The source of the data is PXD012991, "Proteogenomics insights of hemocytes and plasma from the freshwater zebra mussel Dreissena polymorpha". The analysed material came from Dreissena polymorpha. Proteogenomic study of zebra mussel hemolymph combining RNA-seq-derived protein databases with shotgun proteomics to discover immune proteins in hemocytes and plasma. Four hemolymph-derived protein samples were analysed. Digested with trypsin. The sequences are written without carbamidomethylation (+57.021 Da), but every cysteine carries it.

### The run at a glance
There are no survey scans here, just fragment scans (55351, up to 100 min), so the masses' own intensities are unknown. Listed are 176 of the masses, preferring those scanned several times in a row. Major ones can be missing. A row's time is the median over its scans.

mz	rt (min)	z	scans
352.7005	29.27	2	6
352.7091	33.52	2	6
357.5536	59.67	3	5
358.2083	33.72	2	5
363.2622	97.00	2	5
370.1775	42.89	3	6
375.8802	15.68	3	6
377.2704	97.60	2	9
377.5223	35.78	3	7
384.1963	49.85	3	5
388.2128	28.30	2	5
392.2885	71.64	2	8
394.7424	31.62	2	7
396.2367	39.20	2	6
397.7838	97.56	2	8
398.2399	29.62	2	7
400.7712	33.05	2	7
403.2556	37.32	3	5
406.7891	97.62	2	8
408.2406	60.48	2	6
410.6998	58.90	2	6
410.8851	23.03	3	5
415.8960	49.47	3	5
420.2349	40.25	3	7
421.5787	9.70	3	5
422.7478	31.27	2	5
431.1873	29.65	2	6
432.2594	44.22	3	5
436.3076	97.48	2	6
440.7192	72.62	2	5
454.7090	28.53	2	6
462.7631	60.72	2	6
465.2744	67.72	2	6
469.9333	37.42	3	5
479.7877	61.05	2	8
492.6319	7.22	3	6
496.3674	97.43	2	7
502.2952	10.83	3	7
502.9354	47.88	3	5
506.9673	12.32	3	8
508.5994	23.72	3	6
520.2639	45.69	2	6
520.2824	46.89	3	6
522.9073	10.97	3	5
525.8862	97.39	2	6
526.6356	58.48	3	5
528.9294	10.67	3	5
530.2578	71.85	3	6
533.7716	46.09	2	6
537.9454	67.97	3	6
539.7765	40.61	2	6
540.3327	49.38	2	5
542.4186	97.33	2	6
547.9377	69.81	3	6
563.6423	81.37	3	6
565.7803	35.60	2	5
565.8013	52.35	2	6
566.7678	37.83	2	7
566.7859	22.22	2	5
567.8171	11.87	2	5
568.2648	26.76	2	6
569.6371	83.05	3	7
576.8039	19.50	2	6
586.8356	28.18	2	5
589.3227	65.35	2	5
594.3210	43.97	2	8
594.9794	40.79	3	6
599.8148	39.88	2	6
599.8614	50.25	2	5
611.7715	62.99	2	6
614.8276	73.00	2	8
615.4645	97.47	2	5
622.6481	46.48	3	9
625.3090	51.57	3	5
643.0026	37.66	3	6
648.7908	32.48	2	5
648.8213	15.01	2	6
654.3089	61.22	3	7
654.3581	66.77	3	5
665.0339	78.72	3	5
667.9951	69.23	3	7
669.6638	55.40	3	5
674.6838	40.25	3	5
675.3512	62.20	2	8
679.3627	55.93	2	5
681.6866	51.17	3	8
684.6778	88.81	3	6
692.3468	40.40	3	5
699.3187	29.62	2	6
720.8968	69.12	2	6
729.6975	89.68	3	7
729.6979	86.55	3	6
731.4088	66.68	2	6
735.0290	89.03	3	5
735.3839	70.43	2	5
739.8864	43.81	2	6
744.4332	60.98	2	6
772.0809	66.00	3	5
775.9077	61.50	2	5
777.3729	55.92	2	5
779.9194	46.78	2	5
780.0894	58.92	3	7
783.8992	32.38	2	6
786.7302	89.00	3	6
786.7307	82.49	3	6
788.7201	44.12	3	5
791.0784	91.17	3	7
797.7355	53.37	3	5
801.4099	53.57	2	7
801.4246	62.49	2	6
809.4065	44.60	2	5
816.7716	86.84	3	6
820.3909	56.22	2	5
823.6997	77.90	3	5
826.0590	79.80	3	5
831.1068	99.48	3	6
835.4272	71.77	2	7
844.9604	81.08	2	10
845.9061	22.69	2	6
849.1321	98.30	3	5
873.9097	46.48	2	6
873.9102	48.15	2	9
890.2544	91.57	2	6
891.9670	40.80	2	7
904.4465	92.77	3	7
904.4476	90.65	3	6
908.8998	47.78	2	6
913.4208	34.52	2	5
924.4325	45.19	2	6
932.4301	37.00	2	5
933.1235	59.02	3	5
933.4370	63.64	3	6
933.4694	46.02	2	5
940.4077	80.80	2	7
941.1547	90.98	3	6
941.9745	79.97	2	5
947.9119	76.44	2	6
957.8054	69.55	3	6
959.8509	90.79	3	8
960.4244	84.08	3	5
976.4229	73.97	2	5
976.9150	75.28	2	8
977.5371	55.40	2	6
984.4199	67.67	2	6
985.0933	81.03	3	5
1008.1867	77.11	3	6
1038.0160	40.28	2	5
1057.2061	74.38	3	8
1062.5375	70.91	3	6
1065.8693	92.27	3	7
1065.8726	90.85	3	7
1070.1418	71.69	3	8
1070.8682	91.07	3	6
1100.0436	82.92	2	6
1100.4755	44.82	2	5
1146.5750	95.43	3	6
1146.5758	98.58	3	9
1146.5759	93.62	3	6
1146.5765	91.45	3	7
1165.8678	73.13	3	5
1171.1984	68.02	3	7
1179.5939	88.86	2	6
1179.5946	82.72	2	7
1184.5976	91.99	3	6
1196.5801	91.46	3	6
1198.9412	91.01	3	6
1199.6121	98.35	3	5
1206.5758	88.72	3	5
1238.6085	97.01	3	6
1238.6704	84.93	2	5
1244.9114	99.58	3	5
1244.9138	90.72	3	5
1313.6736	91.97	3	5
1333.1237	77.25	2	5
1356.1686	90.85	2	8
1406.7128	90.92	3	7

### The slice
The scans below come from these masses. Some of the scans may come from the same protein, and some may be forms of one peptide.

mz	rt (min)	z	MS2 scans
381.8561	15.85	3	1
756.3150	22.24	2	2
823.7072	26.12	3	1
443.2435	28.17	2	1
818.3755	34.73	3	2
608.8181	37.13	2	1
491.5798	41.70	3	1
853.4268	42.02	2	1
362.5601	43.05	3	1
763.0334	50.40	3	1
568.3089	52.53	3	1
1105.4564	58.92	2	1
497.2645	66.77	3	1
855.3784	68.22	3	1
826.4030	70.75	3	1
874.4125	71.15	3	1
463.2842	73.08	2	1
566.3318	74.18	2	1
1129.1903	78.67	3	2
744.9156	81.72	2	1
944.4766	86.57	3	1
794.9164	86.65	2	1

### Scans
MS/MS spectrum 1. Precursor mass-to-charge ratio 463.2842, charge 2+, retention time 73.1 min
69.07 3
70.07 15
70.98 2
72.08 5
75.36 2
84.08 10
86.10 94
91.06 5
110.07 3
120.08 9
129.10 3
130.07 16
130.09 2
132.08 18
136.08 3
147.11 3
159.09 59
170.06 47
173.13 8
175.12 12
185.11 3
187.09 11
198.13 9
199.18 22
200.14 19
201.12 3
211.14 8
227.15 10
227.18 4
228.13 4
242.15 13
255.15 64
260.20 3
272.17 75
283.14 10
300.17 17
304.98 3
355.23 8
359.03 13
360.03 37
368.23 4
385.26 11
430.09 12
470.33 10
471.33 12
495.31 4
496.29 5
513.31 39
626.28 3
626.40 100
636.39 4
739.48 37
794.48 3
Ion assignments:
175.12  y(1) +R
272.17  y(2) +P
385.26  y(3) +I
513.31  y(4) +Q
626.40  y(5) +I
739.48  y(6) +L
300.17  b(2) +WL
255.15  y(2)-NH3
368.23  y(3)-NH3
495.31  y(4)-H2O
496.29  y(4)-NH3
636.39  b(5)-H2O
199.18  int LI-CO
211.14  int IP
227.18  int LI
242.15  int IQ
355.23  int LIQ
70.07  immonium P
86.10  immonium L/I
159.09  immonium W
Call: WLIQIPR, probability 99%
From: AMP deaminase (DPMN_078197, A0A9D3YM92)

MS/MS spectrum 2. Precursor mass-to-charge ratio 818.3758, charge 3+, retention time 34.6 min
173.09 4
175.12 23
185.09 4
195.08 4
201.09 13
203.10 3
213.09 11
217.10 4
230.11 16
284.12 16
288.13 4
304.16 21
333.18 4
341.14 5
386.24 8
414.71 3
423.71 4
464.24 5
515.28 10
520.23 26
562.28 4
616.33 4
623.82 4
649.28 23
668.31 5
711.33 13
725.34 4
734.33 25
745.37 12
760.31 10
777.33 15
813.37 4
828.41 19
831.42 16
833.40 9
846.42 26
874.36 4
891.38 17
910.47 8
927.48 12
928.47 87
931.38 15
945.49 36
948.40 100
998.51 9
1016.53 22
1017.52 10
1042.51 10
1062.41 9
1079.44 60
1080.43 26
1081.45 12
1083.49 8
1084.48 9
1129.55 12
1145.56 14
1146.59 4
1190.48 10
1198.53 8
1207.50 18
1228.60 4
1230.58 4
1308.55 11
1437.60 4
Ion assignments:
175.12  y(1) +R
304.16  y(2) +E
520.23  y(4) +SE
649.28  y(5) +E
777.33  y(6) +Q
891.38  y(7) +N
948.40  y(8) +G
1079.44  y(9) +M
1207.50  y(10) +Q
1308.55  y(11) +T
1437.60  y(12) +E
386.24  b(4)
515.28  b(5) +E
616.33  b(6) +T
745.37  b(7) +E
846.42  b(8) +T
423.71  b(8)²⁺
945.49  b(9) +V
1016.53  b(10) +A
1145.56  b(11) +E
623.82  b(12)²⁺ +T
760.31  y(6)-NH3
874.36  y(7)-NH3
931.38  y(8)-NH3
1062.41  y(9)-NH3
1190.48  y(10)-NH3
828.41  b(8)-H2O
414.71  b(8)-H2O²⁺
927.48  b(9)-H2O
464.24  b(9)-H2O²⁺
998.51  b(10)-H2O
1228.60  b(12)-H2O
173.09  int AE-CO
201.09  int AE
230.11  int TQ
Call: KSVAETETVAETQMGNQESEER, probability 99%
From: Uncharacterized protein (DPMN_012013, A0A9D4N1L6)

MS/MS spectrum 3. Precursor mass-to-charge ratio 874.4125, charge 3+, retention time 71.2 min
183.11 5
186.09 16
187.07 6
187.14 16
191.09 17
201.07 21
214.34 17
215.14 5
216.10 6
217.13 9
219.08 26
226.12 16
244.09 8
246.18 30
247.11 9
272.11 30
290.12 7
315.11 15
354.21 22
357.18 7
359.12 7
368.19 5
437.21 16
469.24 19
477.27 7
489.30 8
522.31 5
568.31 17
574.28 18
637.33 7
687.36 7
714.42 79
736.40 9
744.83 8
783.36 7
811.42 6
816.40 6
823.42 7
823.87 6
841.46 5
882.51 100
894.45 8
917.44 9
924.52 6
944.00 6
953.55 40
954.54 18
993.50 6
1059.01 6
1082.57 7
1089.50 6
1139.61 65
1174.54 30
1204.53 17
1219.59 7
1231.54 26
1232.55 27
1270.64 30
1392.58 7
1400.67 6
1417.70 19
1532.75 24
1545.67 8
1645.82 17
Ion assignments:
246.18  y(2) +VK
489.30  y(4) +KD
714.42  y(6) +PQ
882.51  y(8) +PA
953.55  y(9) +A
477.27  y(9)²⁺
1082.57  y(10) +E
1139.61  y(11) +G
1270.64  y(12) +M
1417.70  y(13) +F
1532.75  y(14) +D
1645.82  y(15) +L
823.42  y(15)²⁺
944.00  y(17)²⁺ +QL
1059.01  y(19)²⁺ +DD
219.08  b(2) +MS
290.12  b(3) +A
1089.50  b(10)
1204.53  b(11) +D
1400.67  y(13)-NH3
201.07  b(2)-H2O
272.11  b(3)-H2O
191.09  a(2)
186.09  int AN
187.07  int GE
226.12  int PQ
244.09  int DQ
354.21  int PQK
357.18  int DQL
359.12  int DDQ
469.24  int PQKD
568.31  int PQKDV
637.33  int PAPQKD
Call: MSANTDDQLLDFMGEAPAPQKDVK, probability 99%
From: Uncharacterized protein (DPMN_012013, A0A9D4N1L6)

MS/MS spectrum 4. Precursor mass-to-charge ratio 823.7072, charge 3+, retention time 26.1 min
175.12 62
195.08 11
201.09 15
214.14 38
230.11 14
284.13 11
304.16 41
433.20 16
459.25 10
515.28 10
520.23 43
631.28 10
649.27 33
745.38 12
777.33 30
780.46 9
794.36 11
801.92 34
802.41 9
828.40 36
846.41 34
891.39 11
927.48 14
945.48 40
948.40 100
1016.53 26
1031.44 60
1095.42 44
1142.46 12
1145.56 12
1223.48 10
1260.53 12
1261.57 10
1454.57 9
Against scan 2, the neutral mass is about 15.99 Da heavier. The peaks in common include that scan's b(11), y(1), y(2), y(4), y(5), y(6), y(7) and y(8). Moved by the same mass: that scan's y(9) to 1095.42, y(10) to 1223.48.
Ion assignments:
175.12  y(1) +R
304.16  y(2) +E
433.20  y(3) +E
520.23  y(4) +S
649.27  y(5) +E
777.33  y(6) +Q
891.39  y(7) +N
948.40  y(8) +G
1095.42  y(9) +M(ox)
1223.48  y(10) +Q
515.28  b(5)
745.38  b(7) +TE
846.41  b(8) +T
945.48  b(9) +V
1016.53  b(10) +A
1145.56  b(11) +E
1031.44  y(9)-CH4SO
1260.53  y(11)-CH4SO
828.40  b(8)-H2O
927.48  b(9)-H2O
201.09  int AE
230.11  int TQ
Call: KSVAETETVAETQM(ox)GNQESEER, probability 99%
From: Uncharacterized protein (DPMN_012013, A0A9D4N1L6)

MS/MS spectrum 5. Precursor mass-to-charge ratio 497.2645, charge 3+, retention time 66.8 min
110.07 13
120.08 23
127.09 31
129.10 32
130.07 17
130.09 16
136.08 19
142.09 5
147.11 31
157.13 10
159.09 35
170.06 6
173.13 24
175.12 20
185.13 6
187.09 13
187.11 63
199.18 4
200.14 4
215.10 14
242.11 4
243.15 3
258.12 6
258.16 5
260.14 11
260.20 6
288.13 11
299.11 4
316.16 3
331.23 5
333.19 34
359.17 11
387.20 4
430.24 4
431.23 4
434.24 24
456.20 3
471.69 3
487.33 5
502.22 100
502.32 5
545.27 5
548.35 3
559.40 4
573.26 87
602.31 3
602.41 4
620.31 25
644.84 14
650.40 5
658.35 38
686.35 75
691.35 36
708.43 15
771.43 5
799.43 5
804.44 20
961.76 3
Ion assignments:
147.11  y(1) +K
333.19  y(2) +W
434.24  y(3) +T
620.31  y(4) +W
691.35  y(5) +A
804.44  y(6) +I
258.16  b(2) +RT
387.20  b(3) +E
502.22  b(4) +D
573.26  b(5) +A
686.35  b(6) +I
799.43  b(7) +I
129.10  y(1)-H2O
130.09  y(1)-NH3
316.16  y(2)-NH3
602.31  y(4)-H2O
545.27  a(5)
658.35  a(6)
771.43  a(7)
157.13  int AI-CO
185.13  int AI
258.12  int AW
260.14  int WT-CO
288.13  int WT
359.17  int AWT
159.09  immonium W
Call: RTEDAIIAWTWK, probability 99%
From: Uncharacterized protein (DPMN_035213, A0A9D4M745)

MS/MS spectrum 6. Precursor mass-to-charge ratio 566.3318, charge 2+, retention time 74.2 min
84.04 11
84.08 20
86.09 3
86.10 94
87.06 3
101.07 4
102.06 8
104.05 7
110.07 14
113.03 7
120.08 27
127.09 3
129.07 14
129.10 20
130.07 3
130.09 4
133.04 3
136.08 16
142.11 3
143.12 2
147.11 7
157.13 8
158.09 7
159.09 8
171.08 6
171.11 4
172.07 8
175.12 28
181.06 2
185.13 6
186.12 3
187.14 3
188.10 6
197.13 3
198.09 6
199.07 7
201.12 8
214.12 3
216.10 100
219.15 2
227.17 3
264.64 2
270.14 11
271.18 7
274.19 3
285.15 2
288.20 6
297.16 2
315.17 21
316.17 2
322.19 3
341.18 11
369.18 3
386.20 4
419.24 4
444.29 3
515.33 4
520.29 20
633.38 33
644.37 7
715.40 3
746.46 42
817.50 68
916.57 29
Ion assignments:
175.12  y(1) +R
288.20  y(2) +L
419.24  y(3) +M
520.29  y(4) +T
633.38  y(5) +L
746.46  y(6) +L
817.50  y(7) +A
916.57  y(8) +V
216.10  b(2) +TN
315.17  b(3) +V
386.20  b(4) +A
158.09  y(1)-NH3
271.18  y(2)-NH3
198.09  b(2)-H2O
199.07  b(2)-NH3
297.16  b(3)-H2O
369.18  b(4)-NH3
188.10  a(2)
143.12  int VA-CO
157.13  int AL-CO
171.11  int VA
185.13  int AL
186.12  int NV-CO
214.12  int NV
227.17  int LL
285.15  int NVA
86.10  immonium L/I
87.06  immonium N
104.05  immonium M
Call: TNVALLTMLR, probability 99%
From: U5 small nuclear ribonucleoprotein 200 kDa helicase (DPMN_166285, A0A9D4EYC9)

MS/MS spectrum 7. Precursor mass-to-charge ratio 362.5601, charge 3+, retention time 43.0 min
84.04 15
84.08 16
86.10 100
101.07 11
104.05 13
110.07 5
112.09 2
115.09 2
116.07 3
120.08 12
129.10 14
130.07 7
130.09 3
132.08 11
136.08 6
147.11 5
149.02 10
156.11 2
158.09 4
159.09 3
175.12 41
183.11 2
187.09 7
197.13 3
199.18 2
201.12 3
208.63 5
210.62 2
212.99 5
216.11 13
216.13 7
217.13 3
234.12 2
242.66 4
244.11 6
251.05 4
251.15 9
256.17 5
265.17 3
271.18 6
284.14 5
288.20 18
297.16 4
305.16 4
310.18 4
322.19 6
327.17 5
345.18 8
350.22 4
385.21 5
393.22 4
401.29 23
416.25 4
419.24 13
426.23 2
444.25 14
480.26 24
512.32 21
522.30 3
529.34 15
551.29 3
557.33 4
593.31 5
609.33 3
Ion assignments:
175.12  y(1) +R
288.20  y(2) +L
401.29  y(3) +I
529.34  y(4) +Q
216.13  b(2) +SK
345.18  b(3) +E
444.25  b(4) +V
557.33  b(5) +L
158.09  y(1)-NH3
271.18  y(2)-NH3
512.32  y(4)-NH3
327.17  b(3)-H2O
426.23  b(4)-H2O
416.25  a(4)
84.04  immonium E-H2O
84.08  immonium K-NH3
86.10  immonium L/I
101.07  immonium Q
112.09  immonium R-NH3
Call: SKEVLQILR, probability 99%
From: U5 small nuclear ribonucleoprotein 200 kDa helicase (DPMN_166285, A0A9D4EYC9)

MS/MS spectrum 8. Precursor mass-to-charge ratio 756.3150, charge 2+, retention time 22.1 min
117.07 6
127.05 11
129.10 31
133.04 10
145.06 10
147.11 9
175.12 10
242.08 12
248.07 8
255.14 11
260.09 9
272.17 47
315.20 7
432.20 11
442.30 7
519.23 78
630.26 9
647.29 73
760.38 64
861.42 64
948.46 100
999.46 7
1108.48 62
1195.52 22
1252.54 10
Ion assignments:
175.12  y(1) +R
272.17  y(2) +P
432.20  y(3) +C
519.23  y(4) +S
647.29  y(5) +Q
760.38  y(6) +L
861.42  y(7) +T
948.46  y(8) +S
1108.48  y(9) +C
1195.52  y(10) +S
1252.54  y(11) +G
145.06  b(2) +GS
260.09  b(3) +D
255.14  y(2)-NH3
630.26  y(5)-NH3
127.05  b(2)-H2O
242.08  b(3)-H2O
117.07  a(2)
248.07  int SC
133.04  immonium C(cam)
Call: GSDGSCSTLQSCPR, probability 99%
From: Dipeptidyl peptidase 1 (DPMN_120443, A0A9D4JS42)

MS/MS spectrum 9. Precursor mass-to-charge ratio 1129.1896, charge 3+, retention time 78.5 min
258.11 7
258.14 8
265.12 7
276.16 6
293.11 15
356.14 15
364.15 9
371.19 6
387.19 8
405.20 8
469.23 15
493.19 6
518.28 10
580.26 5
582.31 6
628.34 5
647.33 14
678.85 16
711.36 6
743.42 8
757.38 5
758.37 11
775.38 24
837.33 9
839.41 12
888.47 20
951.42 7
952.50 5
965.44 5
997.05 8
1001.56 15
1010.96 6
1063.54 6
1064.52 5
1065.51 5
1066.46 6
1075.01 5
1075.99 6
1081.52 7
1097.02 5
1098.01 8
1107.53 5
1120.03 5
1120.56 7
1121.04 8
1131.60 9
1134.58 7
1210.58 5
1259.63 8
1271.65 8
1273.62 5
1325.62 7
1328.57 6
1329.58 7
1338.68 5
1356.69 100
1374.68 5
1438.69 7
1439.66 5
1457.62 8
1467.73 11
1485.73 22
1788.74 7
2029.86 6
Ion assignments:
276.16  y(2) +EK
405.20  y(3) +E
518.28  y(4) +I
647.33  y(5) +E
775.38  y(6) +Q
888.47  y(7) +I
1001.56  y(8) +L
1259.63  y(10) +EE
1356.69  y(11) +P
678.85  y(11)²⁺
1485.73  y(12) +E
364.15  b(3) +AEY
493.19  b(4) +E
837.33  b(7) +TQD
1328.57  b(11)
1457.62  b(12) +E
2029.86  b(17)
258.14  y(2)-H2O
387.19  y(3)-H2O
758.37  y(6)-NH3
1338.68  y(11)-H2O
1467.73  y(12)-H2O
258.11  int QE
265.12  int EY-CO
293.11  int EY
356.14  int EPE
371.19  int IQE
469.23  int IEPE
582.31  int PEELI
1329.58  b(11) iso1
Call: AEYETQDAEKYEDTNIEPEELIQEIEEK, probability 90%
From: Uncharacterized protein (DPMN_012013, A0A9D4N1L6)

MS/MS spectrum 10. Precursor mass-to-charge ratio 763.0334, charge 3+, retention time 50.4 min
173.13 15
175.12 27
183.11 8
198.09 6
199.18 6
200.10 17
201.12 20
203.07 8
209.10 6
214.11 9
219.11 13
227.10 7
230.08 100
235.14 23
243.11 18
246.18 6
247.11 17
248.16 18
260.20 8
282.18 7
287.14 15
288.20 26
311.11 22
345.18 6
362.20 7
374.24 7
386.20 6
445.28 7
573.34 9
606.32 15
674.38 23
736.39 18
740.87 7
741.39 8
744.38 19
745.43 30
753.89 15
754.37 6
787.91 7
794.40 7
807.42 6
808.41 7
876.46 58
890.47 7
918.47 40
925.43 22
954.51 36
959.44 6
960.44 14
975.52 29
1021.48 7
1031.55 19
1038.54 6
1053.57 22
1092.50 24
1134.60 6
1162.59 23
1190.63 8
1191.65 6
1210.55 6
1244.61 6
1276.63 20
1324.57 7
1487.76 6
Ion assignments:
246.18  y(2) +VK
374.24  y(3) +Q
445.28  y(4) +A
573.34  y(6) +GA
736.39  y(7) +Y
807.42  y(8) +A
954.51  y(9) +F
1053.57  y(10) +V
1190.63  y(11) +H
1487.76  y(14) +PEA
744.38  y(14)²⁺
787.91  y(15)²⁺ +S
311.11  b(2) +YM(ox)
247.11  b(2)-CH4SO
Call: YM(ox)NGAASSPEAHVFAYGAAQVK with an M+2 precursor, probability 90%; YM(ox)N(deam)GAASSPEAHVFAYGAAQVK with an M+1 precursor, probability 10%
The 1 Da shift has two readings: isotope or deamidation.
From: Xylose isomerase (DPMN_174954, A0A9D4E4B6)

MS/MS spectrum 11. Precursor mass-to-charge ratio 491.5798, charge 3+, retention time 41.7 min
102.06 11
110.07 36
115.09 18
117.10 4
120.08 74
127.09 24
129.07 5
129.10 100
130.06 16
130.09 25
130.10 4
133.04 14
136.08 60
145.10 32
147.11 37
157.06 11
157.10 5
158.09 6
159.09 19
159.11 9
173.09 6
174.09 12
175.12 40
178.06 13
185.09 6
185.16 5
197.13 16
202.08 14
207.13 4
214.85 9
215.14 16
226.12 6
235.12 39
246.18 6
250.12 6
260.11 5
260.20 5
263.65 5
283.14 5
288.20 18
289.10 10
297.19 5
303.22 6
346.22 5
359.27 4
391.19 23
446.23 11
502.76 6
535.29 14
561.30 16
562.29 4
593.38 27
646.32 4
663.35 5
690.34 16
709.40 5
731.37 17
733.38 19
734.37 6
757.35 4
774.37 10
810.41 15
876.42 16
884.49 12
Ion assignments:
147.11  y(1) +K
246.18  y(2) +V
359.27  y(3) +L
593.38  y(5) +PH
297.19  y(5)²⁺
884.49  y(8) +SGF
202.08  b(2) +NS
129.10  y(1)-H2O
130.09  y(1)-NH3
283.14  b(3)-H2O
174.09  a(2)
110.07  immonium H
120.08  immonium F
133.04  immonium C(cam)
Call: NSVCQSGFPHLVK, probability 80%
From: AMP deaminase (DPMN_078197, A0A9D3YM92), if the peptide is right

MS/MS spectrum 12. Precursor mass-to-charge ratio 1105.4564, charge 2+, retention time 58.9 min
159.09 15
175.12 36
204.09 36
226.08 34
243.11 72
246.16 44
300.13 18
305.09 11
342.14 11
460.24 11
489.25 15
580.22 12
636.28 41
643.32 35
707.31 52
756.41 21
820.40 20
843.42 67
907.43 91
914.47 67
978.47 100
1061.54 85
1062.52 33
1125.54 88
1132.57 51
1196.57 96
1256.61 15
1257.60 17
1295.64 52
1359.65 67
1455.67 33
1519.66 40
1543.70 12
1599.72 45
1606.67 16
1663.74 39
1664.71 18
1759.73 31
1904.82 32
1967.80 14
Ion assignments:
175.12  y(1) +R
246.16  y(2) +A
489.25  y(4) +NE
636.28  y(5) +M(ox)
707.31  y(6) +A
820.40  y(7) +L
907.43  y(8) +S
978.47  y(9) +A
1125.54  y(10) +F
1196.57  y(11) +A
1359.65  y(12) +Y
1519.66  y(13) +C
1663.74  y(15) +GS
1967.80  y(18) +GSC
243.11  b(2) +NQ
300.13  b(3) +G
643.32  y(6)-CH4SO
914.47  y(9)-CH4SO
1061.54  y(10)-CH4SO
1132.57  y(11)-CH4SO
1295.64  y(12)-CH4SO
1455.67  y(13)-CH4SO
1599.72  y(15)-CH4SO
226.08  b(2)-NH3
305.09  int GSC
Call: NQGSCGSCYAFASLAM(ox)NEAR, probability 99%
From: Dipeptidyl peptidase 1 (DPMN_120443, A0A9D4JS42)

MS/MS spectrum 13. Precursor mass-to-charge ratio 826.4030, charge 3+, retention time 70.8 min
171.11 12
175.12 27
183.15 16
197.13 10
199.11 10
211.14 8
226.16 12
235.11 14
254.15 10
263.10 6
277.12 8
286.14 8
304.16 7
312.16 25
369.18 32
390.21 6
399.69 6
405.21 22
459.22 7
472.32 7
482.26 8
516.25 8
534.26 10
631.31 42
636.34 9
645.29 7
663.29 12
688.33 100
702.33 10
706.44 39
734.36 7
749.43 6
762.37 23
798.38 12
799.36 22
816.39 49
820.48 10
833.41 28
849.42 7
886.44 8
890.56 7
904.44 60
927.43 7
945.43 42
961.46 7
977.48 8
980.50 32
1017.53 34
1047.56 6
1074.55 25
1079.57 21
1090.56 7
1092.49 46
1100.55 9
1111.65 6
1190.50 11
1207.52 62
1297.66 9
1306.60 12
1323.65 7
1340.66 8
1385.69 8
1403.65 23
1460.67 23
Ion assignments:
175.12  y(1) +R
304.16  y(2) +E
405.21  y(3) +T
631.31  y(5) +PE
688.33  y(6) +G
816.39  y(7) +Q
945.43  y(8) +E
1092.49  y(9) +F
1207.52  y(10) +D
1306.60  y(11) +V
1403.65  y(12) +P
702.33  y(12)²⁺
1460.67  y(13) +G
534.26  b(4)
663.29  b(5) +E
762.37  b(6) +V
833.41  b(7) +A
904.44  b(8) +A
1017.53  b(9) +I
1074.55  b(10) +G
1385.69  b(13) +PVD
798.38  y(7)-H2O
799.36  y(7)-NH3
399.69  y(7)-H2O²⁺
927.43  y(8)-H2O
1190.50  y(10)-NH3
369.18  b(3)-H2O
516.25  b(4)-H2O
645.29  b(5)-H2O
886.44  b(8)-H2O
171.11  int VA
197.13  int PV
235.11  int DF-CO
254.15  int GPV
263.10  int DF
277.12  int EF
312.16  int PVD
459.22  int PVDF
Call: KEEFEVAAIGPVDFEQGPETER, probability 99%
From: Uncharacterized protein (DPMN_012013, A0A9D4N1L6)

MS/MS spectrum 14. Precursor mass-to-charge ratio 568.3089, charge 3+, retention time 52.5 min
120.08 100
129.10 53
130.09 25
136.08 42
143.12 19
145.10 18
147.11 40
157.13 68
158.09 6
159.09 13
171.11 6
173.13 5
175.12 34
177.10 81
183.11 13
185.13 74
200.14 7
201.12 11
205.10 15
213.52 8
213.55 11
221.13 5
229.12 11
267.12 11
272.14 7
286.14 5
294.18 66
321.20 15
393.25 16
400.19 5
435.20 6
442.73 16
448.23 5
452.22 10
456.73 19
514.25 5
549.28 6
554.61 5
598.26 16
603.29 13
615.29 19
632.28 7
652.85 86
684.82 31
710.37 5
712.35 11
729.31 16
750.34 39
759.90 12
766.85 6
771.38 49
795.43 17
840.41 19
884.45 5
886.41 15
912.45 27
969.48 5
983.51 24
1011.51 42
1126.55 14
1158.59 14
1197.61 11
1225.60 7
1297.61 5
Ion assignments:
147.11  y(1) +K
294.18  y(2) +F
393.25  y(3) +V
652.85  y(12)²⁺
710.37  y(13)²⁺ +D
759.90  y(14)²⁺ +V
795.43  y(15)²⁺ +A
185.13  b(2) +IA
129.10  y(1)-H2O
130.09  y(1)-NH3
157.13  a(2)
286.14  int AVD
120.08  immonium F
Call: IAVDPSAGRDNTLVFK, probability 99%
From: Xylose isomerase (DPMN_174954, A0A9D4E4B6)

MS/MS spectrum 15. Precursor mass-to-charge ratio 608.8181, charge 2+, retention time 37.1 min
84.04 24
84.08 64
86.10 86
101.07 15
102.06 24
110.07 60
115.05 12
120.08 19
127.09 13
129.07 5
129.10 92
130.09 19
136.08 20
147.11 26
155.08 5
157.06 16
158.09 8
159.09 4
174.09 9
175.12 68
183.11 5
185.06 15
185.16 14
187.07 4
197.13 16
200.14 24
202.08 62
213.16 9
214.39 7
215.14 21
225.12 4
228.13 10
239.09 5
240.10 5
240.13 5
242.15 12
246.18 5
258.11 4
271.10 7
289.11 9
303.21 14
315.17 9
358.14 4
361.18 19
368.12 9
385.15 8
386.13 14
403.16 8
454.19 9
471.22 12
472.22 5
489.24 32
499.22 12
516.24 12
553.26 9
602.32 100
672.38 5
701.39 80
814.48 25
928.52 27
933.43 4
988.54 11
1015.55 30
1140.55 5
Ion assignments:
175.12  y(1) +R
361.18  y(3) +AD
489.24  y(4) +Q
602.32  y(5) +L
701.39  y(6) +V
814.48  y(7) +L
928.52  y(8) +N
1015.55  y(9) +S
202.08  b(2) +SN
289.11  b(3) +S
403.16  b(4) +N
516.24  b(5) +L
158.09  y(1)-NH3
185.06  b(2)-NH3
271.10  b(3)-H2O
385.15  b(4)-H2O
386.13  b(4)-NH3
499.22  b(5)-NH3
174.09  a(2)
185.16  int LV-CO
187.07  int AD
200.14  int NL-CO
213.16  int LV
228.13  int NL
242.15  int LQ
315.17  int SNL
84.04  immonium Q-NH3
86.10  immonium L/I
101.07  immonium Q
Call: SNSNLVLQADR, probability 99%
From: U5 small nuclear ribonucleoprotein 200 kDa helicase (DPMN_166285, A0A9D4EYC9)

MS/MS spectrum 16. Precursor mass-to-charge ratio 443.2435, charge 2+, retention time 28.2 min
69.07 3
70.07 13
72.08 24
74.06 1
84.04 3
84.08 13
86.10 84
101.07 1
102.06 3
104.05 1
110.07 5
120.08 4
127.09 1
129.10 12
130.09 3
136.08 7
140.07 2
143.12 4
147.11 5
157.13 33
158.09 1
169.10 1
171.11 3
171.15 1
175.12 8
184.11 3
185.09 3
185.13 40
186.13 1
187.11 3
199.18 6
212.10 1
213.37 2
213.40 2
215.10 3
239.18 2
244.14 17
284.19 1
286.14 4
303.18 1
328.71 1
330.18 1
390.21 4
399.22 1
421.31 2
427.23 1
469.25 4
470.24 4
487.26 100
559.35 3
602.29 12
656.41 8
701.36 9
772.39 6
Ion assignments:
175.12  y(1) +R
303.18  y(3) +AG
390.21  y(4) +S
487.26  y(5) +P
244.14  y(5)²⁺
602.29  y(6) +D
701.36  y(7) +V
772.39  y(8) +A
185.13  b(2) +IA
284.19  b(3) +V
399.22  b(4) +D
158.09  y(1)-NH3
469.25  y(5)-H2O
470.24  y(5)-NH3
157.13  a(2)
143.12  int AV-CO
171.11  int AV
185.09  int PS
187.11  int VD-CO
215.10  int VD
286.14  int AVD
70.07  immonium P
72.08  immonium V
86.10  immonium L/I
186.13  b(2) iso1
Call: IAVDPSAGR, probability 99%
From: Xylose isomerase (DPMN_174954, A0A9D4E4B6)

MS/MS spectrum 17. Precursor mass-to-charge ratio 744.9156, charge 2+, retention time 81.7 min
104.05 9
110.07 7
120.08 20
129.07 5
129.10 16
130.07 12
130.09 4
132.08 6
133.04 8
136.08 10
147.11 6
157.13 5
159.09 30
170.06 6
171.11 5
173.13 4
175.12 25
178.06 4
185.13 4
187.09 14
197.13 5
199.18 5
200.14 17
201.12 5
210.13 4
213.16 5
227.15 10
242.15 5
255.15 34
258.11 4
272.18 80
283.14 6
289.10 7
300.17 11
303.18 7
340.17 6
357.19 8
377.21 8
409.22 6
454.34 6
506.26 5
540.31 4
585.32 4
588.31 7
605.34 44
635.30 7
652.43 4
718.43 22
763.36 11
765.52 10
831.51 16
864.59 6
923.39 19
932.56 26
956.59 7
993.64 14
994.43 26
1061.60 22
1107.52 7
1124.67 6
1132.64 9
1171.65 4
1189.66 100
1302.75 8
Ion assignments:
175.12  y(1) +R
409.22  y(3) +SF
605.34  y(5) +PV
718.43  y(6) +L
831.51  y(7) +L
932.56  y(8) +T
1061.60  y(9) +E
1132.64  y(10) +A
1189.66  y(11) +G
1302.75  y(12) +I
300.17  b(2) +WI
357.19  b(3) +G
588.31  y(5)-NH3
1171.65  y(11)-H2O
272.18  a(2)
129.07  int GA
171.11  int IG
197.13  int PV
242.15  int IGA
258.11  int GAE
120.08  immonium F
159.09  immonium W
Call: WIGAETLLPVSFR, probability 99%
From: U5 small nuclear ribonucleoprotein 200 kDa helicase (DPMN_166285, A0A9D4EYC9)

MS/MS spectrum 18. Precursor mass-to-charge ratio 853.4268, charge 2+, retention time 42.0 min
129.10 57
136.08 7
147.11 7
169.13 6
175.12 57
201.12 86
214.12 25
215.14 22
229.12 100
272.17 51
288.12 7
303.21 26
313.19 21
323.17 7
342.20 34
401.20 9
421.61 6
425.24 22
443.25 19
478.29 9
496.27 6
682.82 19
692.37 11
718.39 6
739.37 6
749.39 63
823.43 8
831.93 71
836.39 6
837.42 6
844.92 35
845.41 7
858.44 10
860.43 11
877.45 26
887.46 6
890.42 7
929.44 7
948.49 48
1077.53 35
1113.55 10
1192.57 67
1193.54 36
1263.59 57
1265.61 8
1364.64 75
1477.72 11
Ion assignments:
175.12  y(1) +R
303.21  y(2) +K
692.37  y(5) +PYE
749.39  y(6) +G
877.45  y(7) +Q
948.49  y(8) +A
1077.53  y(9) +E
1192.57  y(10) +D
1263.59  y(11) +A
1364.64  y(12) +T
682.82  y(12)²⁺
1477.72  y(13) +I
739.37  y(13)²⁺
229.12  b(2) +DI
342.20  b(3) +I
443.25  b(4) +T
860.43  y(7)-NH3
425.24  b(4)-H2O
496.27  b(5)-H2O
201.12  a(2)
215.14  int IT
288.12  int TAD
401.20  int ITAD
136.08  immonium Y
Call: DIITADEAQGPYEKR, probability 99%
From: EF-hand domain-containing protein (DPMN_136685, A0A9D4G1B5)

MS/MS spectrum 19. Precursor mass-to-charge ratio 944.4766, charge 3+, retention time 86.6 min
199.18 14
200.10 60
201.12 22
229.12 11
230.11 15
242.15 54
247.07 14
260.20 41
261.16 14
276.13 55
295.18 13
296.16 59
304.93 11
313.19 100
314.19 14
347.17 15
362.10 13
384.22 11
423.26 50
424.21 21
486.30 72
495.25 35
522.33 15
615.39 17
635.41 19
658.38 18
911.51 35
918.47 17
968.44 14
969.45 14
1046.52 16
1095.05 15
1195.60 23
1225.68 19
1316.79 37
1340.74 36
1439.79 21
Ion assignments:
260.20  y(2) +LK
423.26  y(3) +Y
522.33  y(4) +V
635.41  y(5) +L
911.51  y(7) +EF
1225.68  y(9) +WK
1340.74  y(10) +D
1439.79  y(11) +V
1195.60  y(20)²⁺
200.10  b(2) +QA
313.19  b(3) +L
295.18  b(3)-H2O
296.16  b(3)-NH3
424.21  b(4)-NH3
495.25  b(5)-NH3
968.44  b(9)-H2O
969.45  b(9)-NH3
201.12  int ID-CO
229.12  int ID
242.15  int LQ
247.07  int DM
261.16  int FL
362.10  int DMD
384.22  int ALQA
Call: QALQAIDMDANGYVDWKEFLVYLK with an M+1 precursor, probability 80%; QALQALDMDADGYVDWKEFLVYLK, probability 10%
The fragments do not clearly separate these candidates.
From: EF-hand domain-containing protein (DPMN_034142, A0A9D4M6Z6), if the peptide is right

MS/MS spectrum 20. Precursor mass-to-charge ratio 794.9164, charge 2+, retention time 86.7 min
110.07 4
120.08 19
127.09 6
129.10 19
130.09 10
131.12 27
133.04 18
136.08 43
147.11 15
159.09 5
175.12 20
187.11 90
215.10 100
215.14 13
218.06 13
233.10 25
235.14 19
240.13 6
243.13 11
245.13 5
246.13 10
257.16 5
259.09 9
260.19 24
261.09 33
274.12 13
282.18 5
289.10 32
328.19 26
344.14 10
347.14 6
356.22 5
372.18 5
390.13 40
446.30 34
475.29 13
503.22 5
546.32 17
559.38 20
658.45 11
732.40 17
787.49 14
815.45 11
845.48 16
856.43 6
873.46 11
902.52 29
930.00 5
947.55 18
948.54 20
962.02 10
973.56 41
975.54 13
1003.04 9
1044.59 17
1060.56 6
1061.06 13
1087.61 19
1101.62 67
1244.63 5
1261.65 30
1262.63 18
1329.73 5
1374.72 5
Ion assignments:
147.11  y(1) +K
260.19  y(2) +L
446.30  y(4) +SV
559.38  y(5) +L
658.45  y(6) +V
787.49  y(7) +E
902.52  y(8) +D
973.56  y(9) +A
1044.59  y(10) +A
1101.62  y(11) +G
1261.65  y(12) +C
1374.72  y(13) +L
215.10  b(2) +DV
328.19  b(3) +L
129.10  y(1)-H2O
130.09  y(1)-NH3
1244.63  y(12)-NH3
187.11  a(2)
218.06  int CG
246.13  int LC-CO
274.12  int LC
289.10  int CGA
344.14  int DEV
133.04  immonium C(cam)
Call: DVLCGAADEVLSVLK, probability 99%
From: U5 small nuclear ribonucleoprotein 200 kDa helicase (DPMN_166285, A0A9D4EYC9)
Probable second peptide in the scan: MEEILELWASLQK, 2+, precursor 795.42. Ions: b(2) 261.09, b(3) 390.13, y(4) 475.29, b(4) 503.22, y(5) 546.32, y(6) 732.40, y(7) 845.48, y(9) 1087.61

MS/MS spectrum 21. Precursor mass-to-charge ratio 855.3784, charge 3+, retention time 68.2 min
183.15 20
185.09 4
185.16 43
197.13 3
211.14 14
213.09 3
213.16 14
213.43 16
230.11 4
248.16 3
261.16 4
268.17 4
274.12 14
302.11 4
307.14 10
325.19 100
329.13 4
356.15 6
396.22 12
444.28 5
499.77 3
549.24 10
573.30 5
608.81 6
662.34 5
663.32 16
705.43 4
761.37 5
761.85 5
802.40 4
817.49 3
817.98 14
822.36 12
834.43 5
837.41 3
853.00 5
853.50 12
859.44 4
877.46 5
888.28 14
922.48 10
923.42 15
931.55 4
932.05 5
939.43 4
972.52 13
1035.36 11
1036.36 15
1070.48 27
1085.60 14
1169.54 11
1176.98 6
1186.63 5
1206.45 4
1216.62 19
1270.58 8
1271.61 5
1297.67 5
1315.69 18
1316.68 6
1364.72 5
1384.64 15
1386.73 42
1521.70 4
Ion assignments:
549.24  y(4)
662.34  y(5) +L
822.36  y(6) +C
923.42  y(7) +T
1070.48  y(8) +F
1169.54  y(9) +V
1270.58  y(10) +T
1384.64  y(11) +N
1521.70  y(12) +H
761.37  y(12)²⁺
213.16  b(2) +LV
185.16  a(2)
356.15  int PEE
Call: LVDDMNPEEHNTVFTCLEMNR, probability 99%
From: Phytanoyl-CoA dioxygenase domain-containing protein 1 (DPMN_154753, A0A9D4JA87)

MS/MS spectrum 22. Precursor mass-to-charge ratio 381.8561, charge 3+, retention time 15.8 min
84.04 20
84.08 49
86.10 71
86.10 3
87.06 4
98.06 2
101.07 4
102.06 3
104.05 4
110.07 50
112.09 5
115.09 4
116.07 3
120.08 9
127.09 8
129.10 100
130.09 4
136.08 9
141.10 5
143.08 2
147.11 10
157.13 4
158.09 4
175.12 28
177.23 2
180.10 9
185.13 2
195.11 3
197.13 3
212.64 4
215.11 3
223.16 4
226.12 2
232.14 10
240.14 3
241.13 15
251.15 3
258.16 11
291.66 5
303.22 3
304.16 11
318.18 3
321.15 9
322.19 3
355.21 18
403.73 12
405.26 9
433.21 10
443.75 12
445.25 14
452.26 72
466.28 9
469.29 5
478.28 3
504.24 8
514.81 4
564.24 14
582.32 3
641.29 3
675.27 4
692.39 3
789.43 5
Ion assignments:
175.12  y(1) +R
304.16  y(2) +E
433.21  y(3) +E
564.24  y(4) +M
258.16  b(2) +TR
355.21  b(3) +P
452.26  b(4) +P
158.09  y(1)-NH3
675.27  y(5)-NH3
241.13  b(2)-NH3
84.04  immonium E-H2O
101.07  immonium Q
102.06  immonium E
104.05  immonium M
112.09  immonium R-NH3
Call: TRPPQMEER, probability 99%
From: U5 small nuclear ribonucleoprotein 200 kDa helicase (DPMN_166285, A0A9D4EYC9)

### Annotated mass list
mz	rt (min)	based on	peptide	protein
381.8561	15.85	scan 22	TRPPQMEER	U5 small nuclear ribonucleoprotein 200 kDa helicase (A0A9D4EYC9)
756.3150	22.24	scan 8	GSDGSCSTLQSCPR	Dipeptidyl peptidase 1 (A0A9D4JS42)
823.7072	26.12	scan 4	KSVAETETVAETQM(ox)GNQESEER	Uncharacterized protein (A0A9D4N1L6)
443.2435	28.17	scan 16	IAVDPSAGR	Xylose isomerase (A0A9D4E4B6)
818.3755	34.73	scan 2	KSVAETETVAETQMGNQESEER	Uncharacterized protein (A0A9D4N1L6)
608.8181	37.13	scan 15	SNSNLVLQADR	U5 small nuclear ribonucleoprotein 200 kDa helicase (A0A9D4EYC9)
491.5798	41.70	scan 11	NSVCQSGFPHLVK (uncertain)	AMP deaminase (A0A9D3YM92), if the peptide is right
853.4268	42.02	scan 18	DIITADEAQGPYEKR	EF-hand domain-containing protein (A0A9D4G1B5)
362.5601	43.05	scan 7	SKEVLQILR	U5 small nuclear ribonucleoprotein 200 kDa helicase (A0A9D4EYC9)
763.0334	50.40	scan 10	YM(ox)NGAASSPEAHVFAYGAAQVK with an M+2 precursor	Xylose isomerase (A0A9D4E4B6)
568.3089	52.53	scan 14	IAVDPSAGRDNTLVFK	Xylose isomerase (A0A9D4E4B6)
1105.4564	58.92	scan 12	NQGSCGSCYAFASLAM(ox)NEAR	Dipeptidyl peptidase 1 (A0A9D4JS42)
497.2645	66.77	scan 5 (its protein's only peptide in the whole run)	RTEDAIIAWTWK	Uncharacterized protein (A0A9D4M745) (rests on one peptide)
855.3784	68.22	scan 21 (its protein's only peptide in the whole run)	LVDDMNPEEHNTVFTCLEMNR	Phytanoyl-CoA dioxygenase domain-containing protein 1 (A0A9D4JA87) (rests on one peptide)
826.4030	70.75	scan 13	KEEFEVAAIGPVDFEQGPETER	Uncharacterized protein (A0A9D4N1L6)
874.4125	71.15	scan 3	MSANTDDQLLDFMGEAPAPQKDVK	Uncharacterized protein (A0A9D4N1L6)
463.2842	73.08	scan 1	WLIQIPR	AMP deaminase (A0A9D3YM92)
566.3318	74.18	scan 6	TNVALLTMLR	U5 small nuclear ribonucleoprotein 200 kDa helicase (A0A9D4EYC9)
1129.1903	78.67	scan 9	AEYETQDAEKYEDTNIEPEELIQEIEEK	Uncharacterized protein (A0A9D4N1L6)
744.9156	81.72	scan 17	WIGAETLLPVSFR	U5 small nuclear ribonucleoprotein 200 kDa helicase (A0A9D4EYC9)
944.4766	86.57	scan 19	QALQAIDMDANGYVDWKEFLVYLK with an M+1 precursor (uncertain)	EF-hand domain-containing protein (A0A9D4M6Z6), if the peptide is right
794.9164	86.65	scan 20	DVLCGAADEVLSVLK	U5 small nuclear ribonucleoprotein 200 kDa helicase (A0A9D4EYC9)

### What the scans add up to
- Scans 2, 3, 4, 9 and 13: 4 peptides of Uncharacterized protein (DPMN_012013, A0A9D4N1L6). These scans cover residues 73-96, 246-267 and 421-470 of its 496 residues.
- Scans 6, 7, 15, 17, 20 and 22: 6 peptides of U5 small nuclear ribonucleoprotein 200 kDa helicase (DPMN_166285, A0A9D4EYC9). These scans cover residues 15-25, 59-67, 130-144, 287-295, 510-519 and 1277-1289 of its 2146 residues.
- Scans 8 and 12: 2 peptides of Dipeptidyl peptidase 1 (DPMN_120443, A0A9D4JS42). These scans cover residues 253-272 and 328-341 of its 466 residues.
- Scans 10, 14 and 16: 3 peptides of Xylose isomerase (DPMN_174954, A0A9D4E4B6). These scans cover residues 35-50 and 175-196 of its 301 residues.